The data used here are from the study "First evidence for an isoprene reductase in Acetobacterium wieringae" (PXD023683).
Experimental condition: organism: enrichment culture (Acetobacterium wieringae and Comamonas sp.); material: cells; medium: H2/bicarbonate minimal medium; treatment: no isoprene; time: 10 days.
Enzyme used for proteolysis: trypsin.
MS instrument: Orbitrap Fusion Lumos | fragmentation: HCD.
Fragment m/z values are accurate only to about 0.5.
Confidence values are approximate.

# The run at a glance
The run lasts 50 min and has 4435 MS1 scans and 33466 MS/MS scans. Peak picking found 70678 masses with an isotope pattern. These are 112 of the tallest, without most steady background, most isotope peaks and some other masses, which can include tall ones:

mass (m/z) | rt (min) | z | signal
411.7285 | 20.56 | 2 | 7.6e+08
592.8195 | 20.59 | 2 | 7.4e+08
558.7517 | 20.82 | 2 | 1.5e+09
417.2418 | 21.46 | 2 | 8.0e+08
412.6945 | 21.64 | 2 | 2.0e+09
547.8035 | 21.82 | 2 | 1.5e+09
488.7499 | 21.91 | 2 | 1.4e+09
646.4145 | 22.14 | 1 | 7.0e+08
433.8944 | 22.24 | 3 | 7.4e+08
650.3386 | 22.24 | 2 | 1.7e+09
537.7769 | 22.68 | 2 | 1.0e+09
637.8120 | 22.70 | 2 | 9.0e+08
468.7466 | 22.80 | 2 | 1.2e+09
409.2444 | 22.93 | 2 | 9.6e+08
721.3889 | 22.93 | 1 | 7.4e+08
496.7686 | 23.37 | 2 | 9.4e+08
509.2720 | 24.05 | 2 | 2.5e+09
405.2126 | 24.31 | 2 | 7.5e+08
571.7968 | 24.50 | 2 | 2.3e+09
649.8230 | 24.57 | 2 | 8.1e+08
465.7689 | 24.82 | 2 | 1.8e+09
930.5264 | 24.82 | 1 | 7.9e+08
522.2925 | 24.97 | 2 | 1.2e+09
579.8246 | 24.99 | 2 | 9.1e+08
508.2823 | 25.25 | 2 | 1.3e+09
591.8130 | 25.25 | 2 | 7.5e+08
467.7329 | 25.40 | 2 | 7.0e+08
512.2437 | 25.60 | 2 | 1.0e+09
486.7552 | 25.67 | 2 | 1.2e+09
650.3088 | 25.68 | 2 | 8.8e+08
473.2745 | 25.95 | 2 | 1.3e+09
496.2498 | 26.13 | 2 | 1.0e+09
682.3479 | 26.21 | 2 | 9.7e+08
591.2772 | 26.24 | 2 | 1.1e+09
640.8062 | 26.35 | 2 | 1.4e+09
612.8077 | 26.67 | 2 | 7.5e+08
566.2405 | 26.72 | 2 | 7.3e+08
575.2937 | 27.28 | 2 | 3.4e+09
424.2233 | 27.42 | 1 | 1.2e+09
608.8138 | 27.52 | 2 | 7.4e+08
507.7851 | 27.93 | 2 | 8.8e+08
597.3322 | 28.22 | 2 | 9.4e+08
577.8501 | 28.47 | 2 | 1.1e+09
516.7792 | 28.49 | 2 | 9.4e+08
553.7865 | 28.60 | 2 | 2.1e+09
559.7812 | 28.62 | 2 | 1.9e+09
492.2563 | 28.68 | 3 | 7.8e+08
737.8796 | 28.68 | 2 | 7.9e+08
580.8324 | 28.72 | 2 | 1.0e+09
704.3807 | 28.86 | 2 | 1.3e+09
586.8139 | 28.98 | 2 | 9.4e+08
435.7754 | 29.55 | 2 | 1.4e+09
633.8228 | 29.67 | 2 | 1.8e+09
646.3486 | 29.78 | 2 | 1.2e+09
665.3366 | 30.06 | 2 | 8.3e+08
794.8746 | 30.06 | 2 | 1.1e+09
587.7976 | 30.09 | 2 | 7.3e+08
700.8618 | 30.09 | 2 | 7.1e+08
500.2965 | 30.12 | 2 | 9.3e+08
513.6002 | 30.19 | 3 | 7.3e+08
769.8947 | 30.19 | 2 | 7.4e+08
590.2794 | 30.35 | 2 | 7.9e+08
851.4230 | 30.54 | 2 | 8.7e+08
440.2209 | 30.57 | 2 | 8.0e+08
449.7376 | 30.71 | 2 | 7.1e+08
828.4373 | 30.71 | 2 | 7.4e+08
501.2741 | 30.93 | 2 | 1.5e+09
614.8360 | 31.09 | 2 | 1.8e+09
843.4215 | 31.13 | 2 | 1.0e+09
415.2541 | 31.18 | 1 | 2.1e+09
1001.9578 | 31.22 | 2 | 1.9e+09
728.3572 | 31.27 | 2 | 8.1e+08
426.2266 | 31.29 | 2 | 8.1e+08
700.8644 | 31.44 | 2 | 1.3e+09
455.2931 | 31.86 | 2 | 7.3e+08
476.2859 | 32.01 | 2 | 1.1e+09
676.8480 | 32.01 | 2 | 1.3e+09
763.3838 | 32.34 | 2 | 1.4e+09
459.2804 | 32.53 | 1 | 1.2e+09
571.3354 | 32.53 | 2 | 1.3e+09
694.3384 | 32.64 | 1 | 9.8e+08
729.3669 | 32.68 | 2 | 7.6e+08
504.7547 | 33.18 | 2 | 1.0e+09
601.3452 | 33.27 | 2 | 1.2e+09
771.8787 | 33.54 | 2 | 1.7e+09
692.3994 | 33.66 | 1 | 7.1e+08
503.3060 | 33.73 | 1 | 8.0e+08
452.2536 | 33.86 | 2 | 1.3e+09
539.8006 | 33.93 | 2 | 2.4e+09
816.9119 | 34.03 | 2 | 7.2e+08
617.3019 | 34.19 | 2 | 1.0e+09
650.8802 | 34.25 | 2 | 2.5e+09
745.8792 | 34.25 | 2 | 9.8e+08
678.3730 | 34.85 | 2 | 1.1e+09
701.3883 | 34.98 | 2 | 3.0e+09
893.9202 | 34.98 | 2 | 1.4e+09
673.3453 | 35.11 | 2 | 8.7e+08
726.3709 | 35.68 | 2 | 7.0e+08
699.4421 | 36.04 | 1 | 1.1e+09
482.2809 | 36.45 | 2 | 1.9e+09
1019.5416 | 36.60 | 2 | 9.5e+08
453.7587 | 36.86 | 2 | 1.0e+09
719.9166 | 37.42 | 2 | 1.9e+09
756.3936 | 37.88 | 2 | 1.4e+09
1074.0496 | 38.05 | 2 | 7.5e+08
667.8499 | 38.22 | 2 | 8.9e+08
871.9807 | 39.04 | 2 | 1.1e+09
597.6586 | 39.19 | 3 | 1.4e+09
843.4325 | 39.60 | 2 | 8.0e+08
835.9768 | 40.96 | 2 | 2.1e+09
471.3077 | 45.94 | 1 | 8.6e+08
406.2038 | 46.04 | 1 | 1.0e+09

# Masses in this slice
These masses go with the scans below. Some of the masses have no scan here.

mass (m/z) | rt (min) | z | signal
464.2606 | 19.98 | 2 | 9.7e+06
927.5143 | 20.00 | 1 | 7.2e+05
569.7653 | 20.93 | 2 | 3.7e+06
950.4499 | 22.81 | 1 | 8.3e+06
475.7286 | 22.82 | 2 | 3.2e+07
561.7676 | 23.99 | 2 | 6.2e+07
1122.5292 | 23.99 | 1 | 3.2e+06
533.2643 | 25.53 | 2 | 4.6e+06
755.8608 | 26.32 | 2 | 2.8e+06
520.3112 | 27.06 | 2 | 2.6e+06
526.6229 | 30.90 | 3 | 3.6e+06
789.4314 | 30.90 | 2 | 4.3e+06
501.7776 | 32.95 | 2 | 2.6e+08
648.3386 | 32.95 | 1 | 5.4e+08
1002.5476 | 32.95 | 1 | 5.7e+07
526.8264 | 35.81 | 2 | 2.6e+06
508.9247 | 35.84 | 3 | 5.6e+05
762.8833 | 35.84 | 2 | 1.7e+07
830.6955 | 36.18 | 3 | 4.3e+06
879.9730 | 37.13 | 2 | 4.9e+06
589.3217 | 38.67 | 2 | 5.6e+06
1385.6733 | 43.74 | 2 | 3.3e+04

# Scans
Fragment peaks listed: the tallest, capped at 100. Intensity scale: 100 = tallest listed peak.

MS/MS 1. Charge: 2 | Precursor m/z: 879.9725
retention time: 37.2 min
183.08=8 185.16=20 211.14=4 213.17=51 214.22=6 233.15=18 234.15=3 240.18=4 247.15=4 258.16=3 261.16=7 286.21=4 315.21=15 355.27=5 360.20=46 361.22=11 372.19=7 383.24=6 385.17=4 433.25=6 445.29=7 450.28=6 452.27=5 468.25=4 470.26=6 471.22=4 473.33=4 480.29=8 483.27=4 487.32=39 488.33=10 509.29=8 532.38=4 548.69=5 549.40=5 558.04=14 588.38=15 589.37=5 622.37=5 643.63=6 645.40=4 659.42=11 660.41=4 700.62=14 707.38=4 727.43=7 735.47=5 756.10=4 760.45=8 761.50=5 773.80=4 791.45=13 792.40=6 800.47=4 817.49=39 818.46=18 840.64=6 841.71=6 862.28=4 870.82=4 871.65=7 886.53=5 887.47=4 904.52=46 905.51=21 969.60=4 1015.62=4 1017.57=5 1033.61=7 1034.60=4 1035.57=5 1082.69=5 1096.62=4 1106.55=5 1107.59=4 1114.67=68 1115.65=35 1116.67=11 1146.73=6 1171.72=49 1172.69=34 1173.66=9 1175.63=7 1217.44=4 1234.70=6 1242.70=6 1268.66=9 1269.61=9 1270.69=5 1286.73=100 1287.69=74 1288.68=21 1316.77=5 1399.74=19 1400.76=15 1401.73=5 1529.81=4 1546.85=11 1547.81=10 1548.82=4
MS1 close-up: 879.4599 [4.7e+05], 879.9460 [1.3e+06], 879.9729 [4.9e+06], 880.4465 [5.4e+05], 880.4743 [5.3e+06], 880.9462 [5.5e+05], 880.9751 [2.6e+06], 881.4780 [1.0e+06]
Putative IDs:
1. IVFIN[+0.9840]GPLSGTATPTGGR, probability 0.98
Marked peaks: 487.32: y5, 659.42: y7 +AT, 760.45: y8 +T, 817.49: y9 +G, 904.52: y10 +S, 1017.57: y11 +L, 509.29: y11(2+), 1114.67: y12 +P, 558.04: y12(2+), 1171.72: y13 +G, 1286.73: y14 +N[+0.9840], 1399.74: y15 +I, 700.62: y15(2+), 1546.85: y16 +F, 213.17: b2 +IV, 360.20: b3 +F, 473.33: b4 +I, 645.40: b6 +N[+0.9840]G, 372.19: y4-18, 470.26: y5-17, 800.47: y9-17, 886.53: y10-18, 1096.62: y12-18, 1268.66: y14-18, 1529.81: y16-17, 1082.69: b11-18, 185.16: a2, 445.29: a4, 588.38: y6 or b5, 361.22: b3 13C, 488.33: y5 13C, 660.41: y7 13C, 761.50: y8 13C, 818.46: y9 13C, 905.51: y10 13C, 1115.65: y12 13C, 1172.69: y13 13C, 1269.61: y14-18 13C, 1287.69: y14 13C, 1400.76: y15 13C, 1547.81: y16 13C

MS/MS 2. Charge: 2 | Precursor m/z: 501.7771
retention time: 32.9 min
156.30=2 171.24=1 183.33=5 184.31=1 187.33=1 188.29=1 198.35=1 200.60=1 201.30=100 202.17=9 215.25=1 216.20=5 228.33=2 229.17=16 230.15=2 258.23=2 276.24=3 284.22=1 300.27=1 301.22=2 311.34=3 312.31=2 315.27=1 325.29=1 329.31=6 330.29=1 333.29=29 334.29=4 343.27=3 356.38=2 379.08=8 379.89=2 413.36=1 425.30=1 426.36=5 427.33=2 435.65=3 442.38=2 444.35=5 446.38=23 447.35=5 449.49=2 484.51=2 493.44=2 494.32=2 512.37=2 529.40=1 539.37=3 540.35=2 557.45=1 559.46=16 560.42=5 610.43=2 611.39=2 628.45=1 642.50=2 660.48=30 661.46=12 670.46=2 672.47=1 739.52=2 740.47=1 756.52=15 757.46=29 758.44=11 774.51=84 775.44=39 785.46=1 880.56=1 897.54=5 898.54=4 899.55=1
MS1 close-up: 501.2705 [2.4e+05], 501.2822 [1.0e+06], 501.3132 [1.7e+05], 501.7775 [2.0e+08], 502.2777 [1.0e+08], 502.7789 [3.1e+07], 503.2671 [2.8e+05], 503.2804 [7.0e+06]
Putative IDs:
1. DLNTLIGEK, probability 0.99
Marked peaks: 276.24: y2 +EK, 333.29: y3 +G, 446.38: y4 +I, 559.46: y5 +L, 660.48: y6 +T, 774.51: y7 +N, 229.17: b2 +DL, 343.27: b3 +N, 444.35: b4 +T, 670.46: b6 +LI, 756.52: y7-18, 757.46: y7-17, 379.08: y7-18(2+), 426.36: b4-18, 539.37: b5-18, 201.30: a2, 447.35: y4 13C, 560.42: y5 13C, 661.46: y6 13C, 758.44: y7-17 13C, 775.44: y7 13C

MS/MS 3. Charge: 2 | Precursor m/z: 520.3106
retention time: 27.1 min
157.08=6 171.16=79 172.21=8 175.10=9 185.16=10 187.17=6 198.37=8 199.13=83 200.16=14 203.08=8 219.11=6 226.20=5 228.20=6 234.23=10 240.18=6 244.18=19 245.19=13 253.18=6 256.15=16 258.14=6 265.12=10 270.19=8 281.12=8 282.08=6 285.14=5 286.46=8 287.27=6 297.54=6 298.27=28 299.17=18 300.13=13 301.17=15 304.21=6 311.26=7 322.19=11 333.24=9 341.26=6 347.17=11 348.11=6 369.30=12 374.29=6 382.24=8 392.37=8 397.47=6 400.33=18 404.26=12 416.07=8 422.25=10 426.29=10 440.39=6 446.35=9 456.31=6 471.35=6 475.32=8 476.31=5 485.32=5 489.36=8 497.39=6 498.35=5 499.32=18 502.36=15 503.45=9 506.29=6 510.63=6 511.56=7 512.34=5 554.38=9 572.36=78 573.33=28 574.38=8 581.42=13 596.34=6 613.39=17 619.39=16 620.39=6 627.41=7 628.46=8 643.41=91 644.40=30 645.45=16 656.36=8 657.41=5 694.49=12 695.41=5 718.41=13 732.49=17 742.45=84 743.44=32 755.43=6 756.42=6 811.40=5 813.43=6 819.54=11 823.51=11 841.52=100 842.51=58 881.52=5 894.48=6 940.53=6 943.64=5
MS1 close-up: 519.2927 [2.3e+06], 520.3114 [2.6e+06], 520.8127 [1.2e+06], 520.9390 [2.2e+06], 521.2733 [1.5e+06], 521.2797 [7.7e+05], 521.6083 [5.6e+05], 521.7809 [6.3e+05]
Putative IDs:
1. VVVVAPAAGEK, probability 0.99
Marked peaks: 333.24: y3 +GEK, 404.26: y4 +A, 475.32: y5 +A, 572.36: y6 +P, 643.41: y7 +A, 322.19: y7(2+), 742.45: y8 +V, 841.52: y9 +V, 940.53: y10 +V, 199.13: b2 +VV, 298.27: b3 +V, 397.47: b4 +V, 258.14: y2-18, 554.38: y6-18, 823.51: y9-18, 171.16: a2, 270.19: a3, 369.30: a4, 440.39: a5, 573.33: y6 13C, 644.40: y7 13C, 743.44: y8 13C, 842.51: y9 13C

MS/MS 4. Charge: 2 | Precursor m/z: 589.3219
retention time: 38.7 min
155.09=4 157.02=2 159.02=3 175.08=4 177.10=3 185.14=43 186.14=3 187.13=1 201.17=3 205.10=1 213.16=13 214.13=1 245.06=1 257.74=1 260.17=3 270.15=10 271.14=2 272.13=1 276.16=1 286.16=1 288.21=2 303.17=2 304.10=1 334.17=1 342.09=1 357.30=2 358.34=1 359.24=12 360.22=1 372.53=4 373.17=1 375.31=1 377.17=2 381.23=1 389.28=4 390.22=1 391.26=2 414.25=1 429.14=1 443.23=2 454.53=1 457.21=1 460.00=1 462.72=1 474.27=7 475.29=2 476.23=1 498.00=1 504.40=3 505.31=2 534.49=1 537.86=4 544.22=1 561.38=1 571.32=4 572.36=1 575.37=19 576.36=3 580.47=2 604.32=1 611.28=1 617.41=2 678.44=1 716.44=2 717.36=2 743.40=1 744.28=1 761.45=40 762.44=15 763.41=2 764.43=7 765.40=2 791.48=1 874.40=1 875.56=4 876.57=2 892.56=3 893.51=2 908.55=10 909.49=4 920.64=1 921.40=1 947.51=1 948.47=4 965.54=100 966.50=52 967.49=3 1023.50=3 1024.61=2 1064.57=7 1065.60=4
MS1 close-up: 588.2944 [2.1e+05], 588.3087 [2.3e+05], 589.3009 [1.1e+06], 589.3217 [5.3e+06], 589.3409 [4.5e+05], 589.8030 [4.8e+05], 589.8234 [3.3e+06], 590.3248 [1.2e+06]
Putative IDs:
1. LVGFWTDAIR, probability 0.99
Marked peaks: 175.08: y1 +R, 288.21: y2 +I, 359.24: y3 +A, 474.27: y4 +D, 575.37: y5 +T, 761.45: y6 +W, 908.55: y7 +F, 965.54: y8 +G, 1064.57: y9 +V, 213.16: b2 +LV, 270.15: b3 +G, 948.47: y8-17, 185.14: a2, 389.28: a4, 159.02: W immonium, 360.22: y3 13C, 475.29: y4 13C, 576.36: y5 13C, 762.44: y6 13C, 909.49: y7 13C, 966.50: y8 13C, 1065.60: y9 13C

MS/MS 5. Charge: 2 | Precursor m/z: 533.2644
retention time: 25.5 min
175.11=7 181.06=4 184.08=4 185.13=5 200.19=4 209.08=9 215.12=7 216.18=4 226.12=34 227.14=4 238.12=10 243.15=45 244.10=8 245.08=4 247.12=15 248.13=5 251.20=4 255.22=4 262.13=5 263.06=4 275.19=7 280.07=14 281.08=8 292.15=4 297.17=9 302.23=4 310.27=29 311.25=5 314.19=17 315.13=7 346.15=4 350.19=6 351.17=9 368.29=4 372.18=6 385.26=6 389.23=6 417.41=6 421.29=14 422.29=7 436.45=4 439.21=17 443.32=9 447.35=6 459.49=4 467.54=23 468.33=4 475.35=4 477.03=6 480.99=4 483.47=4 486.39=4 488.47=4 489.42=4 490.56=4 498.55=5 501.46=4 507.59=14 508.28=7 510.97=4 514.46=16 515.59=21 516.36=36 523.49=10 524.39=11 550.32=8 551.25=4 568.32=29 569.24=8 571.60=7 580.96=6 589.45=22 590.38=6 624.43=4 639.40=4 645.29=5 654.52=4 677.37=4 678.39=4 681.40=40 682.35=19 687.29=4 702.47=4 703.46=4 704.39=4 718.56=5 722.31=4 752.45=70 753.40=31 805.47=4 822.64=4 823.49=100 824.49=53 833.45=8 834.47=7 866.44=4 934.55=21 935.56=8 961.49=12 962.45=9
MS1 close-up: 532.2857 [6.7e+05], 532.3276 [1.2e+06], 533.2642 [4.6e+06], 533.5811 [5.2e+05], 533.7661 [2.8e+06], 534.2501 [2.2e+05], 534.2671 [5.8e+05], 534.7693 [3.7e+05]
Putative IDs:
1. NQAALEEYK, probability 0.99
Marked peaks: 310.27: y2 +YK, 439.21: y3 +E, 568.32: y4 +E, 681.40: y5 +L, 752.45: y6 +A, 823.49: y7 +A, 243.15: b2 +NQ, 314.19: b3 +A, 385.26: b4 +A, 421.29: y3-18, 550.32: y4-18, 805.47: y7-18, 226.12: b2-17, 297.17: b3-17, 215.12: a2, 524.39: prec-18(2+), 569.24: y4 13C, 682.35: y5 13C, 753.40: y6 13C, 824.49: y7 13C

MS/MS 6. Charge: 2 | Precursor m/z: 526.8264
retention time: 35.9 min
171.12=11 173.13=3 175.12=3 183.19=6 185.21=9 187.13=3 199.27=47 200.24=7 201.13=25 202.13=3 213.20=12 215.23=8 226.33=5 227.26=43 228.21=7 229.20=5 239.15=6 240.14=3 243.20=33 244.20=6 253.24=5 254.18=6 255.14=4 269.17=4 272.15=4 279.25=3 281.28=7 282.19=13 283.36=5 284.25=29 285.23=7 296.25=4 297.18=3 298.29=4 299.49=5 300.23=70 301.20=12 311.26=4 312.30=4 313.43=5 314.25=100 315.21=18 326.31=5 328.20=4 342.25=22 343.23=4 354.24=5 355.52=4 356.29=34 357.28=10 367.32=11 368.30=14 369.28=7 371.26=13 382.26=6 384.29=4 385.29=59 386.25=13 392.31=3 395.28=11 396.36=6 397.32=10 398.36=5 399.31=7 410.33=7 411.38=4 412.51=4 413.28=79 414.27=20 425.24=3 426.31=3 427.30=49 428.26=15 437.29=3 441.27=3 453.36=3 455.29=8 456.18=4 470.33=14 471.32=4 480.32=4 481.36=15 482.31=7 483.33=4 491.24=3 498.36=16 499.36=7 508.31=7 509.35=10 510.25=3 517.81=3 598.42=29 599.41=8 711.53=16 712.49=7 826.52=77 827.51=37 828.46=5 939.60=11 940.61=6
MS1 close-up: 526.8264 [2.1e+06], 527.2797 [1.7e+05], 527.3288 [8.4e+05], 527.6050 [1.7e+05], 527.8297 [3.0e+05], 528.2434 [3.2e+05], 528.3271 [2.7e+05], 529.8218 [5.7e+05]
Putative IDs:
1. LLDIQVPVR, probability 0.99
Marked peaks: 175.12: y1 +R, 371.26: y3 +PV, 470.33: y4 +V, 598.42: y5 +Q, 711.53: y6 +I, 356.29: y6(2+), 826.52: y7 +D, 939.60: y8 +L, 227.26: b2 +LL, 342.25: b3 +D, 455.29: b4 +I, 354.24: y3-17, 453.36: y4-17, 437.29: b4-18, 199.27: a2, 314.25: a3, 471.32: y4 13C, 599.41: y5 13C, 712.49: y6 13C, 827.51: y7 13C, 940.61: y8 13C

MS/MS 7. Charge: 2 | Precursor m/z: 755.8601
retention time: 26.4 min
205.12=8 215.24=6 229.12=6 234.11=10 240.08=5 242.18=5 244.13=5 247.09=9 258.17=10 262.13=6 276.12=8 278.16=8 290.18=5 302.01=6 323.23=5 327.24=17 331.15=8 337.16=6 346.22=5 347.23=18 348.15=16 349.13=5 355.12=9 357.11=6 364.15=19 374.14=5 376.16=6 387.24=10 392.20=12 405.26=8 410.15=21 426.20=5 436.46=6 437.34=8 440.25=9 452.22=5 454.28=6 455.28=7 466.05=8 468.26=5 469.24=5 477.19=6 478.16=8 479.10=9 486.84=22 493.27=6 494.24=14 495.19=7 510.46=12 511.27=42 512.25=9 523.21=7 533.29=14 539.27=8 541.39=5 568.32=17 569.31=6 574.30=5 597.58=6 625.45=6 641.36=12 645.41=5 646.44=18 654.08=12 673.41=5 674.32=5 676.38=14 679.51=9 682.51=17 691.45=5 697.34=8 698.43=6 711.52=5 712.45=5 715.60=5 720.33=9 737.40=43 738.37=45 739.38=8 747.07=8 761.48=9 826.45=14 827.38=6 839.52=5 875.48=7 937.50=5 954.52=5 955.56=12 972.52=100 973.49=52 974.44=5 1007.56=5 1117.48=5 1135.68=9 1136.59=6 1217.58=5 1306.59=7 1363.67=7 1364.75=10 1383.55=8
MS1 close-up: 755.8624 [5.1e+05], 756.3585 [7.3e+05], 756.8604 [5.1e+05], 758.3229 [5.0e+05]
Putative IDs:
1. FGGGGYPNDLKEEK, probability 0.99
Marked peaks: 276.12: y2 +EK, 405.26: y3 +E, 533.29: y4 +K, 646.44: y5 +L, 761.48: y6 +D, 875.48: y7 +N, 972.52: y8 +P, 486.84: y8(2+), 1135.68: y9 +Y, 568.32: y9(2+), 625.45: y11(2+) +GG, 1306.59: y12 +G, 654.08: y12(2+), 1363.67: y13 +G, 682.51: y13(2+), 205.12: b2 +FG, 262.13: b3 +G, 376.16: b5 +GG, 539.27: b6 +Y, 1364.75: b13, 258.17: y2-18, 387.24: y3-18, 954.52: y8-18, 955.56: y8-17, 244.13: b3-18, 1217.58: b12-18, 234.11: a3, 511.27: a6, 747.07: prec-18(2+), 973.49: y8 13C, 1136.59: y9 13C

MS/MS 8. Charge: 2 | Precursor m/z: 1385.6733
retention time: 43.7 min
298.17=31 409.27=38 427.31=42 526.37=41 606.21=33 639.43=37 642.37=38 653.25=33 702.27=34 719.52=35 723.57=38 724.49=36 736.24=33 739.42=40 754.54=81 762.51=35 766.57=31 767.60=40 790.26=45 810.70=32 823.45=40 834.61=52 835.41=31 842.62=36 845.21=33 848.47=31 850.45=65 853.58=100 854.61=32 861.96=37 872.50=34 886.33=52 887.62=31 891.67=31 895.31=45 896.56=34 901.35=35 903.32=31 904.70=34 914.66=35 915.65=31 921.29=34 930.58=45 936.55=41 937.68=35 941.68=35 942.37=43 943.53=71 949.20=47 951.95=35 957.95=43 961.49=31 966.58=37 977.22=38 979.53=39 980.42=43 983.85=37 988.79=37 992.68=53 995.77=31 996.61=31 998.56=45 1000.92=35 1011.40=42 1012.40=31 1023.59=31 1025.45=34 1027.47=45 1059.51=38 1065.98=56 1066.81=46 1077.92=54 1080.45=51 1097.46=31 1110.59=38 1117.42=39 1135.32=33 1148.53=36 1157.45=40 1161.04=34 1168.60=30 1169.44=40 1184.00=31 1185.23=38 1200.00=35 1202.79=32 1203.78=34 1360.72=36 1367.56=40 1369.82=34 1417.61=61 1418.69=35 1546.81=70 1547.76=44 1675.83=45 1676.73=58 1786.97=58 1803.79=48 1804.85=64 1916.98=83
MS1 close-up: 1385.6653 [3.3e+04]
Putative IDs:
1. VIDPVTEVIQEEGSYMEMETTQIK at M+1, probability 0.90
Marked peaks: 719.52: y6, 850.45: y7 +M, 979.53: y8 +E, 1110.59: y9 +M, 1360.72: y11 +SY, 1417.61: y12 +G, 1546.81: y13 +E, 1675.83: y14 +E, 1803.79: y15 +Q, 1916.98: y16 +I, 754.54: b7, 853.58: b8 +V, 966.58: b9 +I, 854.61: b8 13C, 1418.69: y12 13C, 1547.76: y13 13C, 1676.73: y14 13C, 1804.85: y15 13C

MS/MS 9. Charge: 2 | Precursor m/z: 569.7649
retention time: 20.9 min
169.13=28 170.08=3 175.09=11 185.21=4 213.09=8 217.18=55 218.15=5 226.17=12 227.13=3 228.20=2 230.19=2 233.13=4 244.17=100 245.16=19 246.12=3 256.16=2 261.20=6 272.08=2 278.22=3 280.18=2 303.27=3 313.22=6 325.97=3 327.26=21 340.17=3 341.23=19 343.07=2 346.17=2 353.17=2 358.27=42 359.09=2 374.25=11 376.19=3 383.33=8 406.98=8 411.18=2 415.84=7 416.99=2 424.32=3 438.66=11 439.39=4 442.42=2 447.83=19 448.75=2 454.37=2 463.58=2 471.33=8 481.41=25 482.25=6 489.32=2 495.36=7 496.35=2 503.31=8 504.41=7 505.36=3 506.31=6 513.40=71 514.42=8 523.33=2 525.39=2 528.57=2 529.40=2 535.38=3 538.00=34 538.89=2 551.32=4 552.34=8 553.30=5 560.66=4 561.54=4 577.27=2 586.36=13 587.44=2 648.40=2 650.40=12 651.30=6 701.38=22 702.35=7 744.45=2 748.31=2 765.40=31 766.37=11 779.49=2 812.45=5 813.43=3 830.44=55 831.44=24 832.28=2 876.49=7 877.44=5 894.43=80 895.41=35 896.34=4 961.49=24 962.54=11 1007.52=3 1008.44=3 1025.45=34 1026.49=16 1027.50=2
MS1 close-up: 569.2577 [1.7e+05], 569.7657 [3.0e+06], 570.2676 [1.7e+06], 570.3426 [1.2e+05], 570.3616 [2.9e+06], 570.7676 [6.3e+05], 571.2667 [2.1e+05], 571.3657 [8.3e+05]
Putative IDs:
1. IMEDM[+15.9949]EAKR, probability 0.99
Marked peaks: 175.09: y1 +R, 303.27: y2 +K, 503.31: y4 +EA, 650.40: y5 +M[+15.9949], 765.40: y6 +D, 383.33: y6(2+), 894.43: y7 +E, 447.83: y7(2+), 1025.45: y8 +M, 513.40: y8(2+), 245.16: b2 +IM, 489.32: b4 +ED, 876.49: y7-18, 1007.52: y8-18, 217.18: a2, 346.17: a3, 374.25: b3 or y3, 651.30: y5 13C, 766.37: y6 13C, 895.41: y7 13C, 1026.49: y8 13C

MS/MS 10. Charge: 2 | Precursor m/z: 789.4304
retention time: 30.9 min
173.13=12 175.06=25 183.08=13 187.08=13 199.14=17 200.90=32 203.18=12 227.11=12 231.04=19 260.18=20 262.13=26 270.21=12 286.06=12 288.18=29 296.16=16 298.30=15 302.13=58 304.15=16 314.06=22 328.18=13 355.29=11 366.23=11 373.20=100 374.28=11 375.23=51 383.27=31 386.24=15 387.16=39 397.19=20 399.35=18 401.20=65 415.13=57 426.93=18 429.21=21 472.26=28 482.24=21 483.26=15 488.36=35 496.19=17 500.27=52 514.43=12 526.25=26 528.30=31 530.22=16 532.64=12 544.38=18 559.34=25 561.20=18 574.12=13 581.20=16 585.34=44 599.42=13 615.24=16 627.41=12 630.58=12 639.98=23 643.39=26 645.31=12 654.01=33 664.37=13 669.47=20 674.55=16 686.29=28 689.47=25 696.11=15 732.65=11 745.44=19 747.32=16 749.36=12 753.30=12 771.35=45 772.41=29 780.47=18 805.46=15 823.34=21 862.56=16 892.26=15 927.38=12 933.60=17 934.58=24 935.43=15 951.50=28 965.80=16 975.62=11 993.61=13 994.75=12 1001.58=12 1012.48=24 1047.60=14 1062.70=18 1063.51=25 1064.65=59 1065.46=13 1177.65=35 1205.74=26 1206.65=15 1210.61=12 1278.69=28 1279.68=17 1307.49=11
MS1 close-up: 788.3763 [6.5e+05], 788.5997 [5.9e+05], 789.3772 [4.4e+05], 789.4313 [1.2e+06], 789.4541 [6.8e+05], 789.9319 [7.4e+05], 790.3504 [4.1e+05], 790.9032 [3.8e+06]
Putative IDs:
1. LSVTLIQHTPDPEK, probability 0.99
Marked peaks: 373.20: y3 +PEK, 488.36: y4 +D, 585.34: y5 +P, 686.29: y6 +T, 823.34: y7 +H, 951.50: y8 +Q, 1064.65: y9 +I, 1177.65: y10 +L, 1278.69: y11 +T, 639.98: y11(2+), 689.47: y12(2+) +V, 200.90: b2 +LS, 401.20: b4 +VT, 514.43: b5 +L, 627.41: b6 +I, 993.61: b9 +QHT, 1205.74: b11 +PD, 183.08: b2-18, 383.27: b4-18, 496.19: b5-18, 975.62: b9-18, 173.13: a2, 599.42: a6, 780.47: prec-18(2+), 374.28: y3 13C, 1065.46: y9 13C, 1206.65: b11 13C, 1279.68: y11 13C

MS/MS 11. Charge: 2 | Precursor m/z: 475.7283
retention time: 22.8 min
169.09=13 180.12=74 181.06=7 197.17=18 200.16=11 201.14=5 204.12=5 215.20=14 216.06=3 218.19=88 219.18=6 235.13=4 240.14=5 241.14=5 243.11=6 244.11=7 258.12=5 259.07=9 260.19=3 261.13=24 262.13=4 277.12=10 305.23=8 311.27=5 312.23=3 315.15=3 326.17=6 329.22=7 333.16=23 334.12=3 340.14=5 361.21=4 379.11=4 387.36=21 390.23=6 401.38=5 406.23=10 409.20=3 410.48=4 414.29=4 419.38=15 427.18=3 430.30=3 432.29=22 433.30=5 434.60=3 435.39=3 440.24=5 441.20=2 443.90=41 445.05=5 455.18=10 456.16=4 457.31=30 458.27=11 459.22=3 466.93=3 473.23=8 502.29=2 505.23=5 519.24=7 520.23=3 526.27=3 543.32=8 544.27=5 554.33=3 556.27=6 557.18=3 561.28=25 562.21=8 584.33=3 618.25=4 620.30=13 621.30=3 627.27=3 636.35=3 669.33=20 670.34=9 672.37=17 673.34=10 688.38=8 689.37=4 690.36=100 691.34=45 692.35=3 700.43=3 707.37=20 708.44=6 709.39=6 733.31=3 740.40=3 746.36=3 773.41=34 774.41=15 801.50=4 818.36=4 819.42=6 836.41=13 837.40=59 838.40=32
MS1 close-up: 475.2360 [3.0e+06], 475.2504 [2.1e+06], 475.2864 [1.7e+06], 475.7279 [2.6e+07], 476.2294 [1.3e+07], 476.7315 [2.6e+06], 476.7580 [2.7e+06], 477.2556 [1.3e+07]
Putative IDs:
1. LM[+15.9949]EEVDAK, probability 0.99
Marked peaks: 218.19: y2 +AK, 333.16: y3 +D, 432.29: y4 +V, 561.28: y5 +E, 690.36: y6 +E, 837.40: y7 +M[+15.9949], 419.38: y7(2+), 261.13: b2 +LM[+15.9949], 390.23: b3 +E, 519.24: b4 +E, 618.25: b5 +V, 733.31: b6 +D, 200.16: y2-18, 315.15: y3-18, 414.29: y4-18, 543.32: y5-18, 672.37: y6-18, 819.42: y7-18, 243.11: b2-18, 433.30: y4 13C, 520.23: b4 13C, 562.21: y5 13C, 691.34: y6 13C, 838.40: y7 13C

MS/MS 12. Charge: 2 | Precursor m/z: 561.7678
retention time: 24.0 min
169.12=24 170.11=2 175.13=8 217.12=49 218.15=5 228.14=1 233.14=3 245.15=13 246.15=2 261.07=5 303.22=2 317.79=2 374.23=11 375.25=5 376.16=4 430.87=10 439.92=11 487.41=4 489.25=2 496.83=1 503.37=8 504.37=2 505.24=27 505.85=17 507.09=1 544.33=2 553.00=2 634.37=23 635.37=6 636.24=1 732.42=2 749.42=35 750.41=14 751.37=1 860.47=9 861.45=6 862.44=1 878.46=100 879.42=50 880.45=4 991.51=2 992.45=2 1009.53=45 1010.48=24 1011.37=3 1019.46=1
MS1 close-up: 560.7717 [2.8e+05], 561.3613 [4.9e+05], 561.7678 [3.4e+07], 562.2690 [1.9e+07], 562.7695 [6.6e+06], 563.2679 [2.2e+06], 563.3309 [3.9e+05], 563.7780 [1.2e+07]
Relative to scan 9, this peptide measures about 15.99 Da lighter. The peaks in common include that scan's b2, b4, y1, y2 and y4. Moved by the same mass, divided by the ion's charge: that scan's y5 to 634.37, y6 to 749.42, y7 to 878.46, y7(2+) to 439.92, y8 to 1009.53.
Putative IDs:
1. IMEDMEAKR, probability 0.99
Marked peaks: 175.13: y1 +R, 303.22: y2 +K, 503.37: y4 +EA, 634.37: y5 +M, 749.42: y6 +D, 878.46: y7 +E, 439.92: y7(2+), 1009.53: y8 +M, 505.24: y8(2+), 245.15: b2 +IM, 489.25: b4 +ED, 860.47: y7-18, 430.87: y7-18(2+), 991.51: y8-18, 217.12: a2, 374.23: b3 or y3, 553.00: prec-18(2+), 504.37: y4 13C, 635.37: y5 13C, 750.41: y6 13C, 879.42: y7 13C, 1010.48: y8 13C

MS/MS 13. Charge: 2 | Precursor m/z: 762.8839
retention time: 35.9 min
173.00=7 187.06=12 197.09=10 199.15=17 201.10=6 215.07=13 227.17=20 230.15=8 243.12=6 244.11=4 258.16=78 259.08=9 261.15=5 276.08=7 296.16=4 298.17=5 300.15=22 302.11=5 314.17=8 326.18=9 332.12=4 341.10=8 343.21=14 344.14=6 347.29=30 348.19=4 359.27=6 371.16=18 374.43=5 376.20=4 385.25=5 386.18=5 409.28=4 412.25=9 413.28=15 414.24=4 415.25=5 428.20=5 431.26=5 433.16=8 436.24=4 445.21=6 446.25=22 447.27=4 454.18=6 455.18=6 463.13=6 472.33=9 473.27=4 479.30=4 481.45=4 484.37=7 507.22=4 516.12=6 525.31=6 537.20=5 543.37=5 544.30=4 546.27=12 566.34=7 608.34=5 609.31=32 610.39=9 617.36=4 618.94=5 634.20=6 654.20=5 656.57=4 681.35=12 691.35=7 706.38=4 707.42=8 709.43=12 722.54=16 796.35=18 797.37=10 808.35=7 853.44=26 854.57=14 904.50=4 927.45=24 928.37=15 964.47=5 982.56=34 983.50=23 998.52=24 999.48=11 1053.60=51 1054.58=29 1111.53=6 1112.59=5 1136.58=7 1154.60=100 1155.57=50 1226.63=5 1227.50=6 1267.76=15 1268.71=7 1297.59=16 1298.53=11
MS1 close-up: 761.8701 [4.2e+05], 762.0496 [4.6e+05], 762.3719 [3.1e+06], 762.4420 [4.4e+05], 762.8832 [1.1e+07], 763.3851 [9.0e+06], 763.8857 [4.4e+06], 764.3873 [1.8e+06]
Putative IDs:
1. AGEITAEMIYVAEK, probability 0.99
Marked peaks: 276.08: y2 +EK, 347.29: y3 +A, 446.25: y4 +V, 609.31: y5 +Y, 722.54: y6 +I, 853.44: y7 +M, 982.56: y8 +E, 1053.60: y9 +A, 1154.60: y10 +T, 1267.76: y11 +I, 258.16: b3 +AGE, 371.16: b4 +I, 472.33: b5 +T, 543.37: b6 +A, 428.20: y4-18, 964.47: y8-18, 1136.58: y10-18, 454.18: b5-18, 525.31: b6-18, 230.15: a3, 343.21: a4, 447.27: y4 13C, 610.39: y5 13C, 854.57: y7 13C, 983.50: y8 13C, 1054.58: y9 13C, 1155.57: y10 13C, 1268.71: y11 13C

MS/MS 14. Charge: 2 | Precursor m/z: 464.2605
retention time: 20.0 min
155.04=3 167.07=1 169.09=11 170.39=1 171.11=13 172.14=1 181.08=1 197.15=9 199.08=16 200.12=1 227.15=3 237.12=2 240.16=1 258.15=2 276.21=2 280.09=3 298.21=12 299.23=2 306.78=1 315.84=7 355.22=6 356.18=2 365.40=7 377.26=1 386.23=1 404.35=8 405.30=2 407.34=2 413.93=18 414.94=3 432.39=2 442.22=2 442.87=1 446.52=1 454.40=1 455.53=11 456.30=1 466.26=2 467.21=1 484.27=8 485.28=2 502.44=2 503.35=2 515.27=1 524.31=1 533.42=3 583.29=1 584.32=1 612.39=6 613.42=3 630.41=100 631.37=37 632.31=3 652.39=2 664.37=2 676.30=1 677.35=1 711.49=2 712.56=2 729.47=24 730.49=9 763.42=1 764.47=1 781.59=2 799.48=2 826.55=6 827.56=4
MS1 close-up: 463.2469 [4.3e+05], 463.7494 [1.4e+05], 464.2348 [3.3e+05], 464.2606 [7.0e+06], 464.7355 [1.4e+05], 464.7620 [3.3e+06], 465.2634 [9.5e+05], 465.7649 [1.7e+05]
Putative IDs:
1. TPVPEKEK, probability 0.99
Marked peaks: 276.21: y2 +EK, 404.35: y3 +K, 533.42: y4 +E, 630.41: y5 +P, 315.84: y5(2+), 729.47: y6 +V, 365.40: y6(2+), 826.55: y7 +P, 413.93: y7(2+), 199.08: b2 +TP, 298.21: b3 +V, 652.39: b6 +PEK, 612.39: y5-18, 280.09: b3-18, 171.11: a2, 455.53: prec-18(2+), 405.30: y3 13C, 631.37: y5 13C, 730.49: y6 13C, 827.56: y7 13C

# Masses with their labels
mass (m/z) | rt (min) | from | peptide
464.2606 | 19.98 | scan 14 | TPVPEKEK
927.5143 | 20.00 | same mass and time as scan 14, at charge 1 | TPVPEKEK
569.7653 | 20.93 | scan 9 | IMEDM[+15.9949]EAKR
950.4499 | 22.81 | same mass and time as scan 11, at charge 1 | LM[+15.9949]EEVDAK
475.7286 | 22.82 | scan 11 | LM[+15.9949]EEVDAK
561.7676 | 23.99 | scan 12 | IMEDMEAKR
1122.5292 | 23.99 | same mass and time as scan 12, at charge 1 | IMEDMEAKR
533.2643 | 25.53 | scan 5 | NQAALEEYK
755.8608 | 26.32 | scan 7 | FGGGGYPNDLKEEK
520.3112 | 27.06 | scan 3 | VVVVAPAAGEK
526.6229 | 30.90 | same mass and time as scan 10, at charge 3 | LSVTLIQHTPDPEK
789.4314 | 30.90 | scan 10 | LSVTLIQHTPDPEK
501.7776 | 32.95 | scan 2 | DLNTLIGEK
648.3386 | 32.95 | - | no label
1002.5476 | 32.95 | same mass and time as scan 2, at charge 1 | DLNTLIGEK
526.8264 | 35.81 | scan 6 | LLDIQVPVR
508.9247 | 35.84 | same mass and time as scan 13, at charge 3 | AGEITAEMIYVAEK
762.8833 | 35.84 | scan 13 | AGEITAEMIYVAEK
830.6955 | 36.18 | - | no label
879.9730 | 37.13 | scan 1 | IVFIN[+0.9840]GPLSGTATPTGGR
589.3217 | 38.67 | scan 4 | LVGFWTDAIR
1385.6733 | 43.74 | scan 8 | VIDPVTEVIQEEGSYMEMETTQIK at M+1